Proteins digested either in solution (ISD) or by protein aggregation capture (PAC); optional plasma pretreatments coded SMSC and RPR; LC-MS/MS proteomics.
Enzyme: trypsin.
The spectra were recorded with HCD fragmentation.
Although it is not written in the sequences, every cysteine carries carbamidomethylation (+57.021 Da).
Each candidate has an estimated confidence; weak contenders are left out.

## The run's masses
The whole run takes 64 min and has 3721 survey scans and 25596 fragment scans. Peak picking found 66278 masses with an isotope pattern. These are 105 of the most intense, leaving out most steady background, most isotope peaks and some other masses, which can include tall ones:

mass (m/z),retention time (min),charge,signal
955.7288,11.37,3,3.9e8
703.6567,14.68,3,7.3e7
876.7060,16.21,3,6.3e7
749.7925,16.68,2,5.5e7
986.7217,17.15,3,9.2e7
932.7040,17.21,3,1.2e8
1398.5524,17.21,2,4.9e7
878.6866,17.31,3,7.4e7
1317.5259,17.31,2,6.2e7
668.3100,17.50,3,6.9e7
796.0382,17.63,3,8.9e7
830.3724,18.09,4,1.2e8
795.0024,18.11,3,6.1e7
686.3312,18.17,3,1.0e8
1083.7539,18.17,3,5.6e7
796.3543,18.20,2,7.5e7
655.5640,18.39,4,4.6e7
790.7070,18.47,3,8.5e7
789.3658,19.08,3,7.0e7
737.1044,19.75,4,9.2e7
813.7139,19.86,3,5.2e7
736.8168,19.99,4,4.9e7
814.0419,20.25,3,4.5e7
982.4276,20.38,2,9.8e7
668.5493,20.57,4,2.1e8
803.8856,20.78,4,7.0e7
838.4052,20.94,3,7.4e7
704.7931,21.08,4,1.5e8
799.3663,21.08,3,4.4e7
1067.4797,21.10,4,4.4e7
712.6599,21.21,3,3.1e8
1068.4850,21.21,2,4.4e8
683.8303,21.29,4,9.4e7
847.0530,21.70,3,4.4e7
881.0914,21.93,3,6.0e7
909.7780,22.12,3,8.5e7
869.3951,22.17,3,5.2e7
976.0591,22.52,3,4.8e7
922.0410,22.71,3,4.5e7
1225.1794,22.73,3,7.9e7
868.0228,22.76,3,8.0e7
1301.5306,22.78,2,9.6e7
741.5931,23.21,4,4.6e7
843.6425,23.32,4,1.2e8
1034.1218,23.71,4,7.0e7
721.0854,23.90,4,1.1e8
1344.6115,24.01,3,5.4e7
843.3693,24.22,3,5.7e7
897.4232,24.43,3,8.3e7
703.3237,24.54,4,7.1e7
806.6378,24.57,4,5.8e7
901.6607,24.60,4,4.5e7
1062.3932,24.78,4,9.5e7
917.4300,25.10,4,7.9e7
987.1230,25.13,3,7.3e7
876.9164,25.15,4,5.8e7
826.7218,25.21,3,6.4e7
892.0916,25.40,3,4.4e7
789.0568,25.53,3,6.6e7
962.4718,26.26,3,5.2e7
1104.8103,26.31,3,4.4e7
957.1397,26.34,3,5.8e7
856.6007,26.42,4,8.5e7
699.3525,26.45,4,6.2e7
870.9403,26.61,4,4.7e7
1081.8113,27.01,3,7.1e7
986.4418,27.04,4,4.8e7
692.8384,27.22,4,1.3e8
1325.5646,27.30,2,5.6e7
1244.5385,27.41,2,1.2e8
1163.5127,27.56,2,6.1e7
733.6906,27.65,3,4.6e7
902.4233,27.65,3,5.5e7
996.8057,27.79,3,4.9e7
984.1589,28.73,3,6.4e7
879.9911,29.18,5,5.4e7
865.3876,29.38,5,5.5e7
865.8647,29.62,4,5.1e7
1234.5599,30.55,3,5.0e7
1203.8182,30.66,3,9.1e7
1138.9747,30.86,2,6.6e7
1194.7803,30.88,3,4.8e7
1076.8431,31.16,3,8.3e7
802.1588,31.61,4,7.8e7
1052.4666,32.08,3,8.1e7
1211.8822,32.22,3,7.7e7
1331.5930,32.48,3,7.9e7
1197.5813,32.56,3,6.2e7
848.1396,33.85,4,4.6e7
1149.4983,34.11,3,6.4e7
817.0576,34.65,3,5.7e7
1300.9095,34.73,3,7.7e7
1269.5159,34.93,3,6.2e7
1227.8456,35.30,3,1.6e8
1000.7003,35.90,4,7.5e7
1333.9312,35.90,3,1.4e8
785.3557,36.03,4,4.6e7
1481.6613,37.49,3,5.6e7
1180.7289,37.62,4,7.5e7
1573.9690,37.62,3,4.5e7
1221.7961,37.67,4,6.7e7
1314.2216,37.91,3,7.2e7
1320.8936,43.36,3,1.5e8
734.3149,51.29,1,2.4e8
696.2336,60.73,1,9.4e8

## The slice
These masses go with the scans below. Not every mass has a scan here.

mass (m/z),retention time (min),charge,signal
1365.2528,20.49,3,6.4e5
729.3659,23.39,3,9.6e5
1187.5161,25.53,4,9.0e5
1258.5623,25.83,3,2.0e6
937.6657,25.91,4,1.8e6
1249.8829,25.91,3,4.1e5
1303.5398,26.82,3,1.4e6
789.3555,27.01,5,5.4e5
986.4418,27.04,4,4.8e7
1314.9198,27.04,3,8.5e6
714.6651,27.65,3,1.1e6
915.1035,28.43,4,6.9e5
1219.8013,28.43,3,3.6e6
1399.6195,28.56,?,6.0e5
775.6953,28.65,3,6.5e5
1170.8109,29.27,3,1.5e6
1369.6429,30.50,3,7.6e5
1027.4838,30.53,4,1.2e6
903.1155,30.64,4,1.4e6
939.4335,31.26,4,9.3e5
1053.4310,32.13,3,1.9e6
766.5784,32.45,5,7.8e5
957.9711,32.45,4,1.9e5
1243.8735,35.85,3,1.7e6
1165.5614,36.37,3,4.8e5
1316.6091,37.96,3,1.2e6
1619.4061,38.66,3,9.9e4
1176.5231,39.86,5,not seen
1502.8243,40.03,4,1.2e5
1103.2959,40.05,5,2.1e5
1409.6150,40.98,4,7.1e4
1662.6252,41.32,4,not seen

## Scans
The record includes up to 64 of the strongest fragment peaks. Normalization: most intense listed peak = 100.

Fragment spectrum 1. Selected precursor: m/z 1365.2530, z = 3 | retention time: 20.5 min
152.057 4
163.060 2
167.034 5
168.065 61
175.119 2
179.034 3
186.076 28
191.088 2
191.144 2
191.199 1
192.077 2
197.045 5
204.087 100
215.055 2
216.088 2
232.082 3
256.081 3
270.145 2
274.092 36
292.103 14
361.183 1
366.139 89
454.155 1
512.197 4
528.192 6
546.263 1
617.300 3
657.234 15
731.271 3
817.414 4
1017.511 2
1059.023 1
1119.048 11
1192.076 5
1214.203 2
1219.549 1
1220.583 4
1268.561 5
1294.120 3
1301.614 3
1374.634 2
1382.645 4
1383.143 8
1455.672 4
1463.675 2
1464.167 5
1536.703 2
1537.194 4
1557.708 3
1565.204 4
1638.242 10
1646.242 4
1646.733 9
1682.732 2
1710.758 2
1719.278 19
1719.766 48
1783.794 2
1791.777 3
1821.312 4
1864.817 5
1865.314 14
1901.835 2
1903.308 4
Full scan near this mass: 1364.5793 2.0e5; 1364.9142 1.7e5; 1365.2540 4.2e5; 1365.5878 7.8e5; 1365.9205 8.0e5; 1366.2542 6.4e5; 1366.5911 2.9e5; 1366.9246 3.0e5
ID: ISSLQTTEKN[+2059.7349]DTVAGQGER
Estimated probability: 90%
Other contenders: nothing close
Identified fragments: 175.119 = y1 +R | 361.183 = y3 +GE | 546.263 = y5 +GQ | 617.300 = y6 +A | 817.414 = y8 +TV | 270.145 = b3-H2O | 1301.614 = b12-NH3 | 168.065 = ox HexNAc-2H2O | 186.076 = ox HexNAc-H2O | 204.087 = ox HexNAc | 274.092 = ox NeuAc-H2O | 292.103 = ox NeuAc | 366.139 = ox HexHexNAc | 512.197 = ox HexHexNAcFuc | 528.192 = ox Hex2HexNAc | 657.234 = ox HexHexNAcNeuAc | 1017.511 = Y0++ | 1119.048 = Y1++ | 1192.076 = Y1+Fuc++ | 1220.583 = Y2++ | 1382.645 = Y4++ | 1463.675 = Y5++ | 1383.143 = Y4++ iso1 | 1464.167 = Y5++ iso1

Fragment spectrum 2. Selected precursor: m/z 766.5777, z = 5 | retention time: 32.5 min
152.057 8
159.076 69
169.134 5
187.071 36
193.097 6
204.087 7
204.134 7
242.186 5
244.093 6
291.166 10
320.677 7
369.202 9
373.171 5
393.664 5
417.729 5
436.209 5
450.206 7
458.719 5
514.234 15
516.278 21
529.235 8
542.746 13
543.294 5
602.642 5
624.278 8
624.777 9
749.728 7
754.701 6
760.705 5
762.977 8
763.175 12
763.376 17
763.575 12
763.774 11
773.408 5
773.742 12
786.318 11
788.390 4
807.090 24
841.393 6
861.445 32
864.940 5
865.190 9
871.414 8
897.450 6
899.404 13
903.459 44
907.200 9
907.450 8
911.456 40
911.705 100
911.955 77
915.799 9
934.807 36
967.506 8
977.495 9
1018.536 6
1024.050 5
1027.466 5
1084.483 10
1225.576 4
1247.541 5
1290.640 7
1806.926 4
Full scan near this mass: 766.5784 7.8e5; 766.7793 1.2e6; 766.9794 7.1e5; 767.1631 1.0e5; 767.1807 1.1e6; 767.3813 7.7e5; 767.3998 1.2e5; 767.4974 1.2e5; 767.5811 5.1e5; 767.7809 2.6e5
ID: DAGERPCLQGYYTAAELKPVLDRPPQDSNAPGASGK
Estimated probability: 99%
Other contenders: nothing close
Identified fragments: 204.134 = y2 +GK | 291.166 = y3 +S | 516.278 = y6 +PGA | 788.390 = y9 +SNA | 1225.576 = y13 | 903.459 = y18++ | 602.642 = y18+++ | 967.506 = y19++ +K | 1024.050 = y20++ +L | 749.728 = y22+++ +AE | 773.408 = y23+++ +A | 807.090 = y24+++ +T | 861.445 = y25+++ +Y | 915.799 = y26+++ +Y | 934.807 = y27+++ +G | 977.495 = y28+++ +Q | 187.071 = b2 +DA | 244.093 = b3 +G | 529.235 = b5 +ER | 786.318 = b7 +PC | 393.664 = b7++ | 899.404 = b8 +L | 450.206 = b8++ | 1027.466 = b9 +Q | 514.234 = b9++ | 1084.483 = b10 +G | 542.746 = b10++ | 1247.541 = b11 +Y | 624.278 = b11++ | 159.076 = a2 | 871.414 = a8 | 762.977 = p-H2O^5 | 763.175 = p-NH3^5 | 242.186 = LK internal | 373.171 = TAAE internal | 624.777 = b11++ iso1 | 763.376 = p-NH3^5 iso1 | 763.575 = p-NH3^5 iso2 | 763.774 = p-NH3^5 iso3 | 773.742 = y23+++ iso1

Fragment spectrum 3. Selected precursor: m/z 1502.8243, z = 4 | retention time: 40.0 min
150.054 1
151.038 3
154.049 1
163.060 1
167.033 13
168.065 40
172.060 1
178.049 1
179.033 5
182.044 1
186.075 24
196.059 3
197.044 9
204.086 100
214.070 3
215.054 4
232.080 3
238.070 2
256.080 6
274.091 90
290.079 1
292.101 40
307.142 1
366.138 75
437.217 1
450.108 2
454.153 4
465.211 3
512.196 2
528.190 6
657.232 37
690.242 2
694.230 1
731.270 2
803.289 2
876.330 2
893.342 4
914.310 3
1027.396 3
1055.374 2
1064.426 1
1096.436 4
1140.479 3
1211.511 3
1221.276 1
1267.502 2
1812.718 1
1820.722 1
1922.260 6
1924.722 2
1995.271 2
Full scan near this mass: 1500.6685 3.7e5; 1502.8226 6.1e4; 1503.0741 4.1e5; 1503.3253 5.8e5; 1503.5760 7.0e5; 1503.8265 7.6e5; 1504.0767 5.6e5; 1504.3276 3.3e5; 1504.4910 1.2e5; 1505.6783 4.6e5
ID: CECPFGYILAGNECVDTDECSVGNPCGNGTCK carrying about 2368 Da of N-glycan of unsettled composition
Estimated probability: 90%
Other contenders: nothing close
Identified fragments: 307.142 = y2 +CK | 465.211 = y4 +GT | 1064.426 = y10 | 290.079 = b2 +CE | 450.108 = b3 +C | 694.230 = b5 +PF | 914.310 = b7 +GY | 1027.396 = b8 +I | 1140.479 = b9 +L | 1211.511 = b10 +A | 876.330 = y8-NH3 | 168.065 = ox HexNAc-2H2O | 186.075 = ox HexNAc-H2O | 204.086 = ox HexNAc | 274.091 = ox NeuAc-H2O | 292.101 = ox NeuAc | 366.138 = ox HexHexNAc | 512.196 = ox HexHexNAcFuc | 528.190 = ox Hex2HexNAc | 657.232 = ox HexHexNAcNeuAc | 1820.722 = Y0++ | 1922.260 = Y1++ | 1995.271 = Y1+Fuc++

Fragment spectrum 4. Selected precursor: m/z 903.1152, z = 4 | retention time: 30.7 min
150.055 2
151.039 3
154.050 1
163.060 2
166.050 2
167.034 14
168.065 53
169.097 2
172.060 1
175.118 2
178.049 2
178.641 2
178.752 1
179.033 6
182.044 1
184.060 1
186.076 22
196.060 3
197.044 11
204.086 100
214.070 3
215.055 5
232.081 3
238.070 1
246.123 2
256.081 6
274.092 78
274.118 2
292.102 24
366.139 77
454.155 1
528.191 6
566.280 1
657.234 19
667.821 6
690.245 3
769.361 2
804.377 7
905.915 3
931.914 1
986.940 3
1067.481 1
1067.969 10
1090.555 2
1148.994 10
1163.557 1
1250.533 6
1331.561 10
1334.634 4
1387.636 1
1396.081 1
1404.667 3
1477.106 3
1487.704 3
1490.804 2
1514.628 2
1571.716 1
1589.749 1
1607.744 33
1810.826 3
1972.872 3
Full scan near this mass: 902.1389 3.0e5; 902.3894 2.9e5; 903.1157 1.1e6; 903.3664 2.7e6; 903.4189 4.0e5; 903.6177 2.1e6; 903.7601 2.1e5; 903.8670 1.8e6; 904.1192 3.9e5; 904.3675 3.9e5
ID: none found

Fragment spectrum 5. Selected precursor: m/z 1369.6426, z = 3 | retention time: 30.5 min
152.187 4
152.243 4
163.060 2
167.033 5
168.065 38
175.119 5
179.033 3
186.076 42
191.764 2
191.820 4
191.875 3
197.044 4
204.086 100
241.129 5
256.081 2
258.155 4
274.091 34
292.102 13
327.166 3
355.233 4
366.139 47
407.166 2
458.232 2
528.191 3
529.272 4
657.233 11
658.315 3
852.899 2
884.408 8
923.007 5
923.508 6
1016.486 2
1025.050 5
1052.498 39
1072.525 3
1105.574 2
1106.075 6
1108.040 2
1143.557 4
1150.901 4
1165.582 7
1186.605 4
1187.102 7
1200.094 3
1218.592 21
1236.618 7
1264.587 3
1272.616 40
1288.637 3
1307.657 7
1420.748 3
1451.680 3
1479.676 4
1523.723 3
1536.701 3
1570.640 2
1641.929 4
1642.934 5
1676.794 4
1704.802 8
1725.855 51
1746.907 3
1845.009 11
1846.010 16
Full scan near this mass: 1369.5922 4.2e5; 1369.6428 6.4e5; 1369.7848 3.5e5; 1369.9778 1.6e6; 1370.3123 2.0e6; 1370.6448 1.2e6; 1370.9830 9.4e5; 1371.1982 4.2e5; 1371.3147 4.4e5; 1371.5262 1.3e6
ID: TRPGEAGPGASGPESGAGPAPTQLAALPAPEEAGPER with O-linked sugar of composition HexNAc1Hex1NeuAc1 (+656.228 Da); the site is not settled
Estimated probability: 90%
Other contenders: nothing close
Identified fragments: 175.119 = y1 +R | 458.232 = y4 +GPE | 529.272 = y5 +A | 658.315 = y6 +E | 884.408 = y8 +PE | 1052.498 = y10 +PA | 1165.582 = y11 +L | 1236.618 = y12 +A | 1307.657 = y13 +A | 1420.748 = y14 +L | 1746.907 = y17 +PTQ | 258.155 = b2 +TR | 1264.587 = b14 | 1479.676 = b17 +SGA | 1536.701 = b18 +G | 1704.802 = b20 +PA | 852.899 = b20++ | 1072.525 = b24++ | 1108.040 = b25++ +A | 1143.557 = b26++ +A | 1200.094 = b27++ +L | 241.129 = b2-NH3 | 1451.680 = a17 | 1676.794 = a20 | 168.065 = ox HexNAc-2H2O | 186.076 = ox HexNAc-H2O | 204.086 = ox HexNAc | 274.091 = ox NeuAc-H2O | 292.102 = ox NeuAc | 366.139 = ox HexHexNAc | 657.233 = ox HexHexNAcNeuAc | 1150.901 = Y0+++ | 1725.855 = Y0++ | 327.166 = PTQ internal

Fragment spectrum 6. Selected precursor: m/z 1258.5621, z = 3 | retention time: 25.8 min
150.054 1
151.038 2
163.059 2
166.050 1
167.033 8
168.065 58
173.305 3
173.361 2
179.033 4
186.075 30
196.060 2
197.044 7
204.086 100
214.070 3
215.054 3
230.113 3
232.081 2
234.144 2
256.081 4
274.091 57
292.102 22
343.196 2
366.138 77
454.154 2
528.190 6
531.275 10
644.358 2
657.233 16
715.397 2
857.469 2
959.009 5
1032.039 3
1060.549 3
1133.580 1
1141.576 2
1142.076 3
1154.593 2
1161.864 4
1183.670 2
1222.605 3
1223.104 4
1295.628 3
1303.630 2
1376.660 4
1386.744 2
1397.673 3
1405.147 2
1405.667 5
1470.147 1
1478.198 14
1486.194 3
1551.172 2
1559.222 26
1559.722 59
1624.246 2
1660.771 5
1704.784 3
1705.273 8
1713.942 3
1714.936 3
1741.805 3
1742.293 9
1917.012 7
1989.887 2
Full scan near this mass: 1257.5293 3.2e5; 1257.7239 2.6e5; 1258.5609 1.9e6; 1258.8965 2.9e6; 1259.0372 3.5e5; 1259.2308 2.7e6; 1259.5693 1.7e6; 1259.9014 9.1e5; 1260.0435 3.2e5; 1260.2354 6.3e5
ID: TQLAKN[+2059.7349]ETLALPAESK
Estimated probability: 90%
Other contenders: nothing close
Identified fragments: 234.144 = y2 +SK | 531.275 = y5 +PAE | 644.358 = y6 +L | 715.397 = y7 +A | 230.113 = b2 +TQ | 343.196 = b3 +L | 1183.670 = b11 | 1154.593 = y11-H2O | 168.065 = ox HexNAc-2H2O | 186.075 = ox HexNAc-H2O | 204.086 = ox HexNAc | 274.091 = ox NeuAc-H2O | 292.102 = ox NeuAc | 366.138 = ox HexHexNAc | 528.190 = ox Hex2HexNAc | 657.233 = ox HexHexNAcNeuAc | 857.469 = Y0++ | 959.009 = Y1++ | 1032.039 = Y1+Fuc++ | 1060.549 = Y2++ | 1133.580 = Y2+Fuc++ | 1141.576 = Y3++ | 1222.605 = Y4++ | 1303.630 = Y5++ | 1713.942 = Y0 | 1917.012 = Y1 | 1142.076 = Y3++ iso1 | 1223.104 = Y4++ iso1 | 1714.936 = Y0 iso1

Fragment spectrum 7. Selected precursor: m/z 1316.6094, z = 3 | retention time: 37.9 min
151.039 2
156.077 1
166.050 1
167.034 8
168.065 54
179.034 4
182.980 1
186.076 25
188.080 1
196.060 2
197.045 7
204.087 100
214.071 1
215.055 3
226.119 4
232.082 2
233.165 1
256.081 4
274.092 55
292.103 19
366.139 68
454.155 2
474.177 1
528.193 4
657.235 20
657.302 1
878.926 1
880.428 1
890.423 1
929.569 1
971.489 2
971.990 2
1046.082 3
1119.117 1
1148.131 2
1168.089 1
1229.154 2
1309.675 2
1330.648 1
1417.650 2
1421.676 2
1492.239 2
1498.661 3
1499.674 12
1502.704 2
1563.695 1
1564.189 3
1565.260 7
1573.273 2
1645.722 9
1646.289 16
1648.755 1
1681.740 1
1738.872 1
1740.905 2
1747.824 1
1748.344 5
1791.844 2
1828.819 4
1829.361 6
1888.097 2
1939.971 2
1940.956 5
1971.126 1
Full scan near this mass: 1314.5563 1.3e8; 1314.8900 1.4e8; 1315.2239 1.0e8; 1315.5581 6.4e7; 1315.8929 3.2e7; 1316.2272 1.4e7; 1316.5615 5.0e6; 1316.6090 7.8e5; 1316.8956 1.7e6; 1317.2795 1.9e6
ID: no reliable match

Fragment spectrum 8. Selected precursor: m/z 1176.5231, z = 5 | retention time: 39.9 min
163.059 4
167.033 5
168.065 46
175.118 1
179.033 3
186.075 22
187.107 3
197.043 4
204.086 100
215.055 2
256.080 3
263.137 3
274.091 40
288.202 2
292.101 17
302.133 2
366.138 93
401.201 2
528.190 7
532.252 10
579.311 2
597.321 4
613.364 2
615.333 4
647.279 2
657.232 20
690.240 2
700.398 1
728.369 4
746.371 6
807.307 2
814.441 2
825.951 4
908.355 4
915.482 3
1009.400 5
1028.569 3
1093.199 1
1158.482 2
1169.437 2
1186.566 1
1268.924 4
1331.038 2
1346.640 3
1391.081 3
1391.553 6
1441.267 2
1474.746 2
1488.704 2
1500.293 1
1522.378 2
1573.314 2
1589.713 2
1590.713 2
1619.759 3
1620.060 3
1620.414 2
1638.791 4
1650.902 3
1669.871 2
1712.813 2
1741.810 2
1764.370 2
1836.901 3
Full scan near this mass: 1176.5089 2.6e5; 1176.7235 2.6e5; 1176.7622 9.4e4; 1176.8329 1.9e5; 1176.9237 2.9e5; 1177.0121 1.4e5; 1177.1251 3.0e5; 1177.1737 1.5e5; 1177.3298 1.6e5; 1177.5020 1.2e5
ID: RSN[+3081.0947]YTPITNVPPEVTVLTNSPVELR picked at isotope +1
Estimated probability: 90%
Other contenders: nothing close
Identified fragments: 175.118 = y1 +R | 288.202 = y2 +L | 613.364 = y5 +PVE | 700.398 = y6 +S | 814.441 = y7 +N | 915.482 = y8 +T | 1028.569 = y9 +L | 1650.902 = y15 | 825.951 = y15++ | 1669.871 = b15 | 168.065 = ox HexNAc-2H2O | 186.075 = ox HexNAc-H2O | 204.086 = ox HexNAc | 274.091 = ox NeuAc-H2O | 292.101 = ox NeuAc | 366.138 = ox HexHexNAc | 528.190 = ox Hex2HexNAc | 657.232 = ox HexHexNAcNeuAc | 1500.293 = Y1++ | 1573.314 = Y1+Fuc++

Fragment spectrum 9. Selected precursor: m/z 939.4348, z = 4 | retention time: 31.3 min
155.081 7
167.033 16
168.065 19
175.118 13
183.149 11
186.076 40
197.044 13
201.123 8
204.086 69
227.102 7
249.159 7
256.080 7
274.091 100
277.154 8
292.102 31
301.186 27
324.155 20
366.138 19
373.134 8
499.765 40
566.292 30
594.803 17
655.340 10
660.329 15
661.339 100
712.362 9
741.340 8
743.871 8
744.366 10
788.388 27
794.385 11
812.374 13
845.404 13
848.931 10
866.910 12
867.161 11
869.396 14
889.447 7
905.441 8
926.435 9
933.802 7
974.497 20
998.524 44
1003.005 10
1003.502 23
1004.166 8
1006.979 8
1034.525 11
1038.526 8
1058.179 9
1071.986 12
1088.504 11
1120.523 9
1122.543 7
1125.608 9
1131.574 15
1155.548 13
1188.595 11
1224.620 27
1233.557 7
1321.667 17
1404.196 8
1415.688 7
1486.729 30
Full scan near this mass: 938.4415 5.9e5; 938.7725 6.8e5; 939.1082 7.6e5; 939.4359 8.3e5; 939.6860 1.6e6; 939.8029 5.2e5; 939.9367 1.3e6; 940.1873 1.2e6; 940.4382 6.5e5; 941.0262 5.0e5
ID: no reliable match

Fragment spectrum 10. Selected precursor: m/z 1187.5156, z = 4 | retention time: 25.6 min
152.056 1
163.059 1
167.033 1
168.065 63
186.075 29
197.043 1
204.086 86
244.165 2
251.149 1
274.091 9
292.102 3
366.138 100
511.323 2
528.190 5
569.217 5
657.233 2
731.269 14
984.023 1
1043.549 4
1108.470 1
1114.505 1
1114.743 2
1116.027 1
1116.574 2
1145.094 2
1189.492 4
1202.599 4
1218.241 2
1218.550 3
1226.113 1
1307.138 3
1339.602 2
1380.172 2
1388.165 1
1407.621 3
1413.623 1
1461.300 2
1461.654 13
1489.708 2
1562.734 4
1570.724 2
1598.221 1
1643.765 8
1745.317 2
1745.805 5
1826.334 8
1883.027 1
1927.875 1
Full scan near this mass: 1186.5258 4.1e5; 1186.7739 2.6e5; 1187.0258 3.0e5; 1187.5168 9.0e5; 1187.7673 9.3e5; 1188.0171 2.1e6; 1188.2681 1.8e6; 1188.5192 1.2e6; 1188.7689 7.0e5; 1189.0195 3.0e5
ID: unidentified

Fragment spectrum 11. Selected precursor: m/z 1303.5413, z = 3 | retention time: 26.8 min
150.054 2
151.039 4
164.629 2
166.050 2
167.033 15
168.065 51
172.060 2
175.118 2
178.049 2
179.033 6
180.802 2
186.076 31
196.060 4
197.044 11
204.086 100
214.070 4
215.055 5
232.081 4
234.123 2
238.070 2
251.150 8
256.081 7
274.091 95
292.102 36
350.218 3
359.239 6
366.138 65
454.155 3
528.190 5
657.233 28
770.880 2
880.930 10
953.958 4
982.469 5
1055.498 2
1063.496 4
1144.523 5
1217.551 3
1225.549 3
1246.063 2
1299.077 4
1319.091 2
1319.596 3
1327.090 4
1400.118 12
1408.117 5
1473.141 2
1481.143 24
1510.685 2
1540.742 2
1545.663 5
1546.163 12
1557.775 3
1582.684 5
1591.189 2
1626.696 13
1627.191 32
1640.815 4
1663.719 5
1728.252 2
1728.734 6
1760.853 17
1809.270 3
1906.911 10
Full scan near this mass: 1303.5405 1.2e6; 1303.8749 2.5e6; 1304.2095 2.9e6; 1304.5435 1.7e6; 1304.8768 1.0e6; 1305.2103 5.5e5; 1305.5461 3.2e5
ID: LHVGNYN[+2350.8304]GTAGDALR
Estimated probability: 90%
Other contenders: nothing close
Identified fragments: 175.118 = y1 +R | 359.239 = y3 +AL | 251.150 = b2 +LH | 350.218 = b3 +V | 168.065 = ox HexNAc-2H2O | 186.076 = ox HexNAc-H2O | 204.086 = ox HexNAc | 274.091 = ox NeuAc-H2O | 292.102 = ox NeuAc | 366.138 = ox HexHexNAc | 528.190 = ox Hex2HexNAc | 657.233 = ox HexHexNAcNeuAc | 880.930 = Y1++ | 953.958 = Y1+Fuc++ | 982.469 = Y2++ | 1055.498 = Y2+Fuc++ | 1063.496 = Y3++ | 1144.523 = Y4++ | 1225.549 = Y5++ | 1557.775 = Y0 | 1760.853 = Y1 | 1906.911 = Y1+Fuc

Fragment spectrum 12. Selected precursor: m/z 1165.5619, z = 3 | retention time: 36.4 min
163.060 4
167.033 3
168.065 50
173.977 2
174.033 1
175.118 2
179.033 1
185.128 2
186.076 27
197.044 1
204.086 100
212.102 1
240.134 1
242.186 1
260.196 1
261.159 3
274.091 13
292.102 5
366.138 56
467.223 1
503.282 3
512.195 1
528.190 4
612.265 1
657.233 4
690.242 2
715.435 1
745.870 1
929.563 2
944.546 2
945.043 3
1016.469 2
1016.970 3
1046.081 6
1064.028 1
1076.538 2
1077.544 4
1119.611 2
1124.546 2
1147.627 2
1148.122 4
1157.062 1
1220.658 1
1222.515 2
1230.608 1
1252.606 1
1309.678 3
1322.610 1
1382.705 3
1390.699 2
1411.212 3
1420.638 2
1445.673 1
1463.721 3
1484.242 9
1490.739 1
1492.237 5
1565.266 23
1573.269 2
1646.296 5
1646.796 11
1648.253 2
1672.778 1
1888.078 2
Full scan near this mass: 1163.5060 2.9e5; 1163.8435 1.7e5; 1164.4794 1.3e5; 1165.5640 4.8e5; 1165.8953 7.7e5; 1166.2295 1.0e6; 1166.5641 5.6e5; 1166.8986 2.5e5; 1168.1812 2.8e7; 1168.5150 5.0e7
ID: IFLKEVNDTLLVNELK carrying about 1607 Da of N-glycan of unsettled composition
Estimated probability: 90%
Other contenders: nothing close
Identified fragments: 260.196 = y2 +LK | 503.282 = y4 +NE | 715.435 = y6 +LV | 929.563 = y8 +TL | 261.159 = b2 +IF | 242.186 = y2-H2O | 168.065 = ox HexNAc-2H2O | 186.076 = ox HexNAc-H2O | 204.086 = ox HexNAc | 366.138 = ox HexHexNAc | 512.195 = ox HexHexNAcFuc | 528.190 = ox Hex2HexNAc | 944.546 = Y0++ | 1046.081 = Y1++ | 1147.627 = Y2++ | 1220.658 = Y2+Fuc++ | 1309.678 = Y4++ | 1390.699 = Y5++ | 1888.078 = Y0 | 945.043 = Y0++ iso1 | 1148.122 = Y2++ iso1

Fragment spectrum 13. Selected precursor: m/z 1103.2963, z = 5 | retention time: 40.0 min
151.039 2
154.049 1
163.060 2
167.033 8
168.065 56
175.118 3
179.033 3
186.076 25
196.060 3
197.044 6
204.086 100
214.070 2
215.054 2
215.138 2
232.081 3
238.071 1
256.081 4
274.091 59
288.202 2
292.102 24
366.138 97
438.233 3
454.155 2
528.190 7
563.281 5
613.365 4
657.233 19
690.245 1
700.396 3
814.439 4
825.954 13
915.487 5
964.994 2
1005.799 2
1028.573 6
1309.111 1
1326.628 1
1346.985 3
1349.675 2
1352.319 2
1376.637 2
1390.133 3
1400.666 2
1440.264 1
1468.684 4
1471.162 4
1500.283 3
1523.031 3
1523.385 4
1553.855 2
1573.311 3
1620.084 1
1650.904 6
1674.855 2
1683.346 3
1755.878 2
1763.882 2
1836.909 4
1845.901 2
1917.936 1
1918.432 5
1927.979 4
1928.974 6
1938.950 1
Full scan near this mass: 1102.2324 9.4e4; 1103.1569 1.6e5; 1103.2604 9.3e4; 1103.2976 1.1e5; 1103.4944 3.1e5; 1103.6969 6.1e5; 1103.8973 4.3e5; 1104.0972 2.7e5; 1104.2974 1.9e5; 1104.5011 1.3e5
ID: RSN[+2715.9626]YTPITNVPPEVTVLTNSPVELR
Estimated probability: 90%
Other contenders: nothing close
Identified fragments: 175.118 = y1 +R | 288.202 = y2 +L | 613.365 = y5 +PVE | 700.396 = y6 +S | 814.439 = y7 +N | 915.487 = y8 +T | 1028.573 = y9 +L | 1553.855 = y14 | 1650.904 = y15 +P | 825.954 = y15++ | 168.065 = ox HexNAc-2H2O | 186.076 = ox HexNAc-H2O | 204.086 = ox HexNAc | 274.091 = ox NeuAc-H2O | 292.102 = ox NeuAc | 366.138 = ox HexHexNAc | 528.190 = ox Hex2HexNAc | 657.233 = ox HexHexNAcNeuAc | 1500.283 = Y1++ | 1573.311 = Y1+Fuc++ | 1674.855 = Y2+Fuc++ | 1763.882 = Y4++ | 215.138 = IT internal

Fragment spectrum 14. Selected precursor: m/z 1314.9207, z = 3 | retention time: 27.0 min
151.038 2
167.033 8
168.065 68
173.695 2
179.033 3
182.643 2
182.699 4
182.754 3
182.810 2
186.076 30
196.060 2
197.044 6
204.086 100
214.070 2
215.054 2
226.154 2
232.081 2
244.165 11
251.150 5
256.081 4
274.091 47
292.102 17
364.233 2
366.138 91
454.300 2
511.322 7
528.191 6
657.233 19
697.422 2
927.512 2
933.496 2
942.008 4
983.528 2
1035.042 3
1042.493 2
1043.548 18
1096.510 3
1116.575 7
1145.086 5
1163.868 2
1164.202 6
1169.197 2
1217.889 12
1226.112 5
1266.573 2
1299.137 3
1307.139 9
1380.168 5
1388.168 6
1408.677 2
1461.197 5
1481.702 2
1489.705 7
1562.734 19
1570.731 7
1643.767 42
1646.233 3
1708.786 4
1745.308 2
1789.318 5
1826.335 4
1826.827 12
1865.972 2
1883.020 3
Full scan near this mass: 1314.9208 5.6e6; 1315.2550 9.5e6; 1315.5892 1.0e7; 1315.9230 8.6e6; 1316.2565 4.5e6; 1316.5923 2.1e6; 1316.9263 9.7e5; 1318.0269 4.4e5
ID: LHINHNN[+2059.7349]LTESVGPLPK
Estimated probability: 90%
Other contenders: nothing close
Identified fragments: 244.165 = y2 +PK | 454.300 = y4 +PL | 511.322 = y5 +G | 697.422 = y7 +SV | 927.512 = y9 +TE | 251.150 = b2 +LH | 364.233 = b3 +I | 226.154 = y2-H2O | 168.065 = ox HexNAc-2H2O | 186.076 = ox HexNAc-H2O | 204.086 = ox HexNAc | 274.091 = ox NeuAc-H2O | 292.102 = ox NeuAc | 366.138 = ox HexHexNAc | 528.191 = ox Hex2HexNAc | 657.233 = ox HexHexNAcNeuAc | 942.008 = Y0++ | 1043.548 = Y1++ | 1116.575 = Y1+Fuc++ | 1145.086 = Y2++ | 1226.112 = Y3++ | 1307.139 = Y4++ | 1388.168 = Y5++ | 1883.020 = Y0

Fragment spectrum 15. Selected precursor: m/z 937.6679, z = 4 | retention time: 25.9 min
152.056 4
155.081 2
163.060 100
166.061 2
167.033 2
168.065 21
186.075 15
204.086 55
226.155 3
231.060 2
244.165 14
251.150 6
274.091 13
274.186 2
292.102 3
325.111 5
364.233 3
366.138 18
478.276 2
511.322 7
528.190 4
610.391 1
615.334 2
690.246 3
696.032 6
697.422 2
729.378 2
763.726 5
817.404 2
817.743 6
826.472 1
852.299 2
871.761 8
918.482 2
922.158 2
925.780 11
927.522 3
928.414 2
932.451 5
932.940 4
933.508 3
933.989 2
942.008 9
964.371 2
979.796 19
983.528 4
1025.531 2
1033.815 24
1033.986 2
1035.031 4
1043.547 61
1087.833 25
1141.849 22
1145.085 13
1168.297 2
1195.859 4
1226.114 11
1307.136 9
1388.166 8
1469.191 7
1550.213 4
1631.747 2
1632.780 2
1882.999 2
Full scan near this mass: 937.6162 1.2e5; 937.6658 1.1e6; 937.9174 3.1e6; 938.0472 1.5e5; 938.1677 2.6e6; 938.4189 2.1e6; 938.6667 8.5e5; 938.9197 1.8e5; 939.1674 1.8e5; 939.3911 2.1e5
ID: LHINHNNLTESVGPLPK with an N-glycan of about 1865 Da, composition not settled
Estimated probability: 90%
Other contenders: nothing close
Identified fragments: 244.165 = y2 +PK | 511.322 = y5 +GPL | 610.391 = y6 +V | 697.422 = y7 +S | 826.472 = y8 +E | 251.150 = b2 +LH | 364.233 = b3 +I | 478.276 = b4 +N | 615.334 = b5 +H | 729.378 = b6 +N | 226.155 = y2-H2O | 168.065 = ox HexNAc-2H2O | 186.075 = ox HexNAc-H2O | 204.086 = ox HexNAc | 366.138 = ox HexHexNAc | 528.190 = ox Hex2HexNAc | 696.032 = Y1+++ | 763.726 = Y2+++ | 817.743 = Y3+++ | 871.761 = Y4+++ | 925.780 = Y5+++ | 942.008 = Y0++ | 1043.547 = Y1++ | 1145.085 = Y2++ | 1226.114 = Y3++ | 1307.136 = Y4++ | 1388.166 = Y5++ | 1882.999 = Y0 | 155.081 = GP internal

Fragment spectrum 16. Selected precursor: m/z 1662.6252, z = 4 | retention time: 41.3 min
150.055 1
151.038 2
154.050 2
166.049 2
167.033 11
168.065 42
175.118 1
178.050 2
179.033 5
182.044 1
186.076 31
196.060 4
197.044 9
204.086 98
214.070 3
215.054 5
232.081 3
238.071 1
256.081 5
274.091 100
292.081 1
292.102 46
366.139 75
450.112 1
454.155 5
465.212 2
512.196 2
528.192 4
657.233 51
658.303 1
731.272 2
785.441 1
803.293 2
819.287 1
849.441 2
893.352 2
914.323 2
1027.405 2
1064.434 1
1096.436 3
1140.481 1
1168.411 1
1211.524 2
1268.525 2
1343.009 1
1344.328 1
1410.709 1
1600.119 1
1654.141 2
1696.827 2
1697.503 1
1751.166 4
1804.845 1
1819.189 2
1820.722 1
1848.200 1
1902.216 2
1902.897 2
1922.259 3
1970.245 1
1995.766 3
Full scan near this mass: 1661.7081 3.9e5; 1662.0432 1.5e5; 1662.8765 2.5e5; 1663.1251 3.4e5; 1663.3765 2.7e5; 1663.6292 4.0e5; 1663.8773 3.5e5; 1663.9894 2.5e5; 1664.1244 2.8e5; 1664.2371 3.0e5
ID: CECPFGYILAGNECVDTDECSVGNPCGNGTCK with an N-glycan of composition HexNAc5Hex6Fuc1NeuAc3 (+3007.058 Da) (unlocalised)
Estimated probability: 90%
Other contenders: nothing close
Identified fragments: 465.212 = y4 | 893.352 = y8 | 1064.434 = y10 +GN | 450.112 = b3 +CEC | 914.323 = b7 | 1027.405 = b8 +I | 1140.481 = b9 +L | 1211.524 = b10 +A | 1268.525 = b11 +G | 819.287 = y15-NH3++ | 168.065 = ox HexNAc-2H2O | 186.076 = ox HexNAc-H2O | 204.086 = ox HexNAc | 274.091 = ox NeuAc-H2O | 292.102 = ox NeuAc | 366.139 = ox HexHexNAc | 512.196 = ox HexHexNAcFuc | 528.192 = ox Hex2HexNAc | 657.233 = ox HexHexNAcNeuAc | 1820.722 = Y0++ | 1922.259 = Y1++

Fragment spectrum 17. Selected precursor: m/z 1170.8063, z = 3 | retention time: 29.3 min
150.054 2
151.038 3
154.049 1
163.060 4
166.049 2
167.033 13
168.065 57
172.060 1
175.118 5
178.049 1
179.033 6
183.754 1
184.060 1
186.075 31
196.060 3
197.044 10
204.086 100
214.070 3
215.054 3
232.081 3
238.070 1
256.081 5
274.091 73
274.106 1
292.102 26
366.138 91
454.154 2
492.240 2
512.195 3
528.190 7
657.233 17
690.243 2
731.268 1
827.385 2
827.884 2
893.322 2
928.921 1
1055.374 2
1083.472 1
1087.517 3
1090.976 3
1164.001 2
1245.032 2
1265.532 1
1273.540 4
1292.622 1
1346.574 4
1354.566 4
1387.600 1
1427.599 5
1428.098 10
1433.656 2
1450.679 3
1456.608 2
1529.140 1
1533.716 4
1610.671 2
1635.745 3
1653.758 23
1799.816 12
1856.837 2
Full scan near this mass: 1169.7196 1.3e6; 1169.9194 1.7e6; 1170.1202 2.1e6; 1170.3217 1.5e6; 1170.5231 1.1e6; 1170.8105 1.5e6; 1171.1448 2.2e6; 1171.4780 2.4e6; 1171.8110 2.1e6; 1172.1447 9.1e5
ID: not identified

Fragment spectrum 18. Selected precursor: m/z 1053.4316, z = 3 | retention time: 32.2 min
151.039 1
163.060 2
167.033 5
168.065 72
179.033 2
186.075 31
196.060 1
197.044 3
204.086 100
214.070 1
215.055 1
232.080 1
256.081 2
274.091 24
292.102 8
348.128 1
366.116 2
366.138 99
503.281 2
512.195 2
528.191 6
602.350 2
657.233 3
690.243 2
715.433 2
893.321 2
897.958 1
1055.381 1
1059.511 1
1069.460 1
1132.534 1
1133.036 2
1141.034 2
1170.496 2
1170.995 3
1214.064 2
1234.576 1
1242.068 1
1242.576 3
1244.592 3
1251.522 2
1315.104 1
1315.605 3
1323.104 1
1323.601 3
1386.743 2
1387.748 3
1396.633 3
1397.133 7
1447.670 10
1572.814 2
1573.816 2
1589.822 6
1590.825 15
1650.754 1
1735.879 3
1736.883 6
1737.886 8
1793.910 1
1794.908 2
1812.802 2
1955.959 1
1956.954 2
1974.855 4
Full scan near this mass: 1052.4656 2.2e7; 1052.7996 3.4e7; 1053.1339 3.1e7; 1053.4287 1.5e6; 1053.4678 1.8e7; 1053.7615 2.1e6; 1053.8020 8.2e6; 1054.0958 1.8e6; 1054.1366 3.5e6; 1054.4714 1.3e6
ID: no reliable match

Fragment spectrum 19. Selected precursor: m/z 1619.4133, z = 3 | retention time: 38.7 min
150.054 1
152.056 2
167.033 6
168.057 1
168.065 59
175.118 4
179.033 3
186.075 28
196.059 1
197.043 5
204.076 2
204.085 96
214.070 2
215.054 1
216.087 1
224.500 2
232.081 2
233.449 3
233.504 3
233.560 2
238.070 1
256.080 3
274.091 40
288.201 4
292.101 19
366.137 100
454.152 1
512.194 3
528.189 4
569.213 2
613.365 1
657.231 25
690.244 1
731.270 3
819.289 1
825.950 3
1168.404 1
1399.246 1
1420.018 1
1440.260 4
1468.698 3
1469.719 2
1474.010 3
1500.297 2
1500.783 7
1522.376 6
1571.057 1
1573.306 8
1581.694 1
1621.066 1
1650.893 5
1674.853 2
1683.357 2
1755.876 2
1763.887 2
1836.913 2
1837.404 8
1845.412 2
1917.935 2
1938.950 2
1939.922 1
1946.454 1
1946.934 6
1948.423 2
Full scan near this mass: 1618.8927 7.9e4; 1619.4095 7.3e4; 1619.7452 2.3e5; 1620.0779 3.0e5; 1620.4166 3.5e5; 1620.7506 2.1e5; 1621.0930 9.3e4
ID: RSN[+2059.7349]YTPITNVPPEVTVLTNSPVELR
Estimated probability: 90%
Other contenders: nothing close
Identified fragments: 175.118 = y1 +R | 288.201 = y2 +L | 613.365 = y5 +PVE | 1650.893 = y15 | 825.950 = y15++ | 1469.719 = b13 | 168.065 = ox HexNAc-2H2O | 186.075 = ox HexNAc-H2O | 204.085 = ox HexNAc | 274.091 = ox NeuAc-H2O | 292.101 = ox NeuAc | 366.137 = ox HexHexNAc | 512.194 = ox HexHexNAcFuc | 528.189 = ox Hex2HexNAc | 657.231 = ox HexHexNAcNeuAc | 1573.306 = Y1+Fuc++ | 1674.853 = Y2+Fuc++

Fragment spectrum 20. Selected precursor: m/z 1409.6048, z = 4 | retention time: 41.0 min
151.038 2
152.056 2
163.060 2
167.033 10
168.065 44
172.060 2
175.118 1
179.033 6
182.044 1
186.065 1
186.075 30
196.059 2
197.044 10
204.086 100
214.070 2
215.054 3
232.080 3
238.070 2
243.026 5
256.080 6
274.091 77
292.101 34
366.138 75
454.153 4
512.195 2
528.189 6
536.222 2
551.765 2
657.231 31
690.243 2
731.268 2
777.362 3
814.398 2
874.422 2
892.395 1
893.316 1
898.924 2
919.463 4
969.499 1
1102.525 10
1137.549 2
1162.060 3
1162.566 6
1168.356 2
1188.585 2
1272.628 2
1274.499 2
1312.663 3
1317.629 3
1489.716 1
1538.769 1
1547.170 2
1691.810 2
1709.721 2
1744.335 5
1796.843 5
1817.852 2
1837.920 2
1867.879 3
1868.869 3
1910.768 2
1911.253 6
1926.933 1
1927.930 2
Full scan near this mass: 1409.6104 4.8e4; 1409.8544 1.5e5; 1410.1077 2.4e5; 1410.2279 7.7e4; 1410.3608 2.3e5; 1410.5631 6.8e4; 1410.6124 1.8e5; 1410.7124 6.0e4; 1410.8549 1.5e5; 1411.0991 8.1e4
ID: unknown

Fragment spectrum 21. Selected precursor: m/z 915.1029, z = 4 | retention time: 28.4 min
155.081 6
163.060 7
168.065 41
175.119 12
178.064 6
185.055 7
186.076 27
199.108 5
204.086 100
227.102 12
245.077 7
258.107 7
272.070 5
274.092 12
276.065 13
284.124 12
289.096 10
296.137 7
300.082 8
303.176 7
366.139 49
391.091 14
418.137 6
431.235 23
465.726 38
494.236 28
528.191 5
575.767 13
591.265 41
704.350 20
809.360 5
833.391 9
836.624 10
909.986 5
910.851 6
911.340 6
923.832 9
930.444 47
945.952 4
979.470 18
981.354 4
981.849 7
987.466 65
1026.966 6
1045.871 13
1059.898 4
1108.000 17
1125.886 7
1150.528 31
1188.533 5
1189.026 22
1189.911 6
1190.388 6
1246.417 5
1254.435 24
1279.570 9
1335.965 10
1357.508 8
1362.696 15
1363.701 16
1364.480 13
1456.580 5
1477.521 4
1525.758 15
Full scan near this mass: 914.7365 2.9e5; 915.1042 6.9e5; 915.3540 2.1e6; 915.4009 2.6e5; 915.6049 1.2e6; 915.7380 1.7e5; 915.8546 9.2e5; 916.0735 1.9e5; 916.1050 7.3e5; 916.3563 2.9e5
ID: DCDPGYHAGPEGTCDDVDECQEYGPEICGAQR
Estimated probability: 99%
Other contenders: nothing close
Identified fragments: 175.119 = y1 +R | 303.176 = y2 +Q | 431.235 = y4 +GA | 591.265 = y5 +C | 296.137 = y5++ | 704.350 = y6 +I | 833.391 = y7 +E | 930.444 = y8 +P | 465.726 = y8++ | 987.466 = y9 +G | 494.236 = y9++ | 1150.528 = y10 +Y | 575.767 = y10++ | 1279.570 = y11 +E | 276.065 = b2 +DC | 391.091 = b3 +D | 1357.508 = b13 | 923.832 = b17++ | 981.354 = b18++ +D | 1045.871 = b19++ +E | 1125.886 = b20++ +C | 1189.911 = b21++ +Q | 1254.435 = b22++ +E | 1335.965 = b23++ +Y | 1364.480 = b24++ +G | 1477.521 = b26++ +PE | 910.851 = p-NH3++++ | 155.081 = PG internal | 199.108 = PE-CO internal | 227.102 = PE internal | 245.077 = DE internal | 258.107 = QE internal | 284.124 = GPE internal | 289.096 = CQ internal | 418.137 = ECQ internal | 981.849 = b18++ iso1

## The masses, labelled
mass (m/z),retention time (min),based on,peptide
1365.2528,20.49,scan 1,ISSLQTTEKN[+2059.7349]DTVAGQGER
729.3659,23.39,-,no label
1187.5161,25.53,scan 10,no label
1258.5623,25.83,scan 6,TQLAKN[+2059.7349]ETLALPAESK
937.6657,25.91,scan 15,LHINHNNLTESVGPLPK plus an N-glycan near 1865 Da; its composition is open
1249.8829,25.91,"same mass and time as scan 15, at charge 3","LHINHNNLTESVGPLPK with an N-glycan of about 1865 Da, composition not settled"
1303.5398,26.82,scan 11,LHVGNYN[+2350.8304]GTAGDALR
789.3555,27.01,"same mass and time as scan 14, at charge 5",LHINHNN[+2059.7349]LTESVGPLPK
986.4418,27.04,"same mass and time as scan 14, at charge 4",LHINHNN[+2059.7349]LTESVGPLPK
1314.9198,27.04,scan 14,LHINHNN[+2059.7349]LTESVGPLPK
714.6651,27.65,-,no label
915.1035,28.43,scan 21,DCDPGYHAGPEGTCDDVDECQEYGPEICGAQR
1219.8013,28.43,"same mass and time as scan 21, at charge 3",DCDPGYHAGPEGTCDDVDECQEYGPEICGAQR
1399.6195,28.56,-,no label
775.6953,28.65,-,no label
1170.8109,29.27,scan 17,no label
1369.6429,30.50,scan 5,"TRPGEAGPGASGPESGAGPAPTQLAALPAPEEAGPER plus O-linked sugar of composition HexNAc1Hex1NeuAc1 (+656.228 Da), site not determined"
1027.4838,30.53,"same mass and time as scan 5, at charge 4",TRPGEAGPGASGPESGAGPAPTQLAALPAPEEAGPER with O-linked sugar of composition HexNAc1Hex1NeuAc1 (+656.228 Da) (unlocalised)
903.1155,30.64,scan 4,no label
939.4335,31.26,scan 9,no label
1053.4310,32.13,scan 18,no label
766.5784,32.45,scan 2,DAGERPCLQGYYTAAELKPVLDRPPQDSNAPGASGK
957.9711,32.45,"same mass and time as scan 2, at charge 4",DAGERPCLQGYYTAAELKPVLDRPPQDSNAPGASGK
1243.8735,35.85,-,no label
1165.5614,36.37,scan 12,IFLKEVNDTLLVNELK carrying about 1607 Da of N-glycan of unsettled composition
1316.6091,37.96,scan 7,no label
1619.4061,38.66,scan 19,RSN[+2059.7349]YTPITNVPPEVTVLTNSPVELR
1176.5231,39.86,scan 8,RSN[+3081.0947]YTPITNVPPEVTVLTNSPVELR picked at isotope +1
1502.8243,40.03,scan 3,CECPFGYILAGNECVDTDECSVGNPCGNGTCK plus an N-glycan near 2368 Da; its composition is open
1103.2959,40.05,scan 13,RSN[+2715.9626]YTPITNVPPEVTVLTNSPVELR
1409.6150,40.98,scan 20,no label
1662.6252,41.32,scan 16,CECPFGYILAGNECVDTDECSVGNPCGNGTCK with an N-glycan of composition HexNAc5Hex6Fuc1NeuAc3 (+3007.058 Da); the site is not settled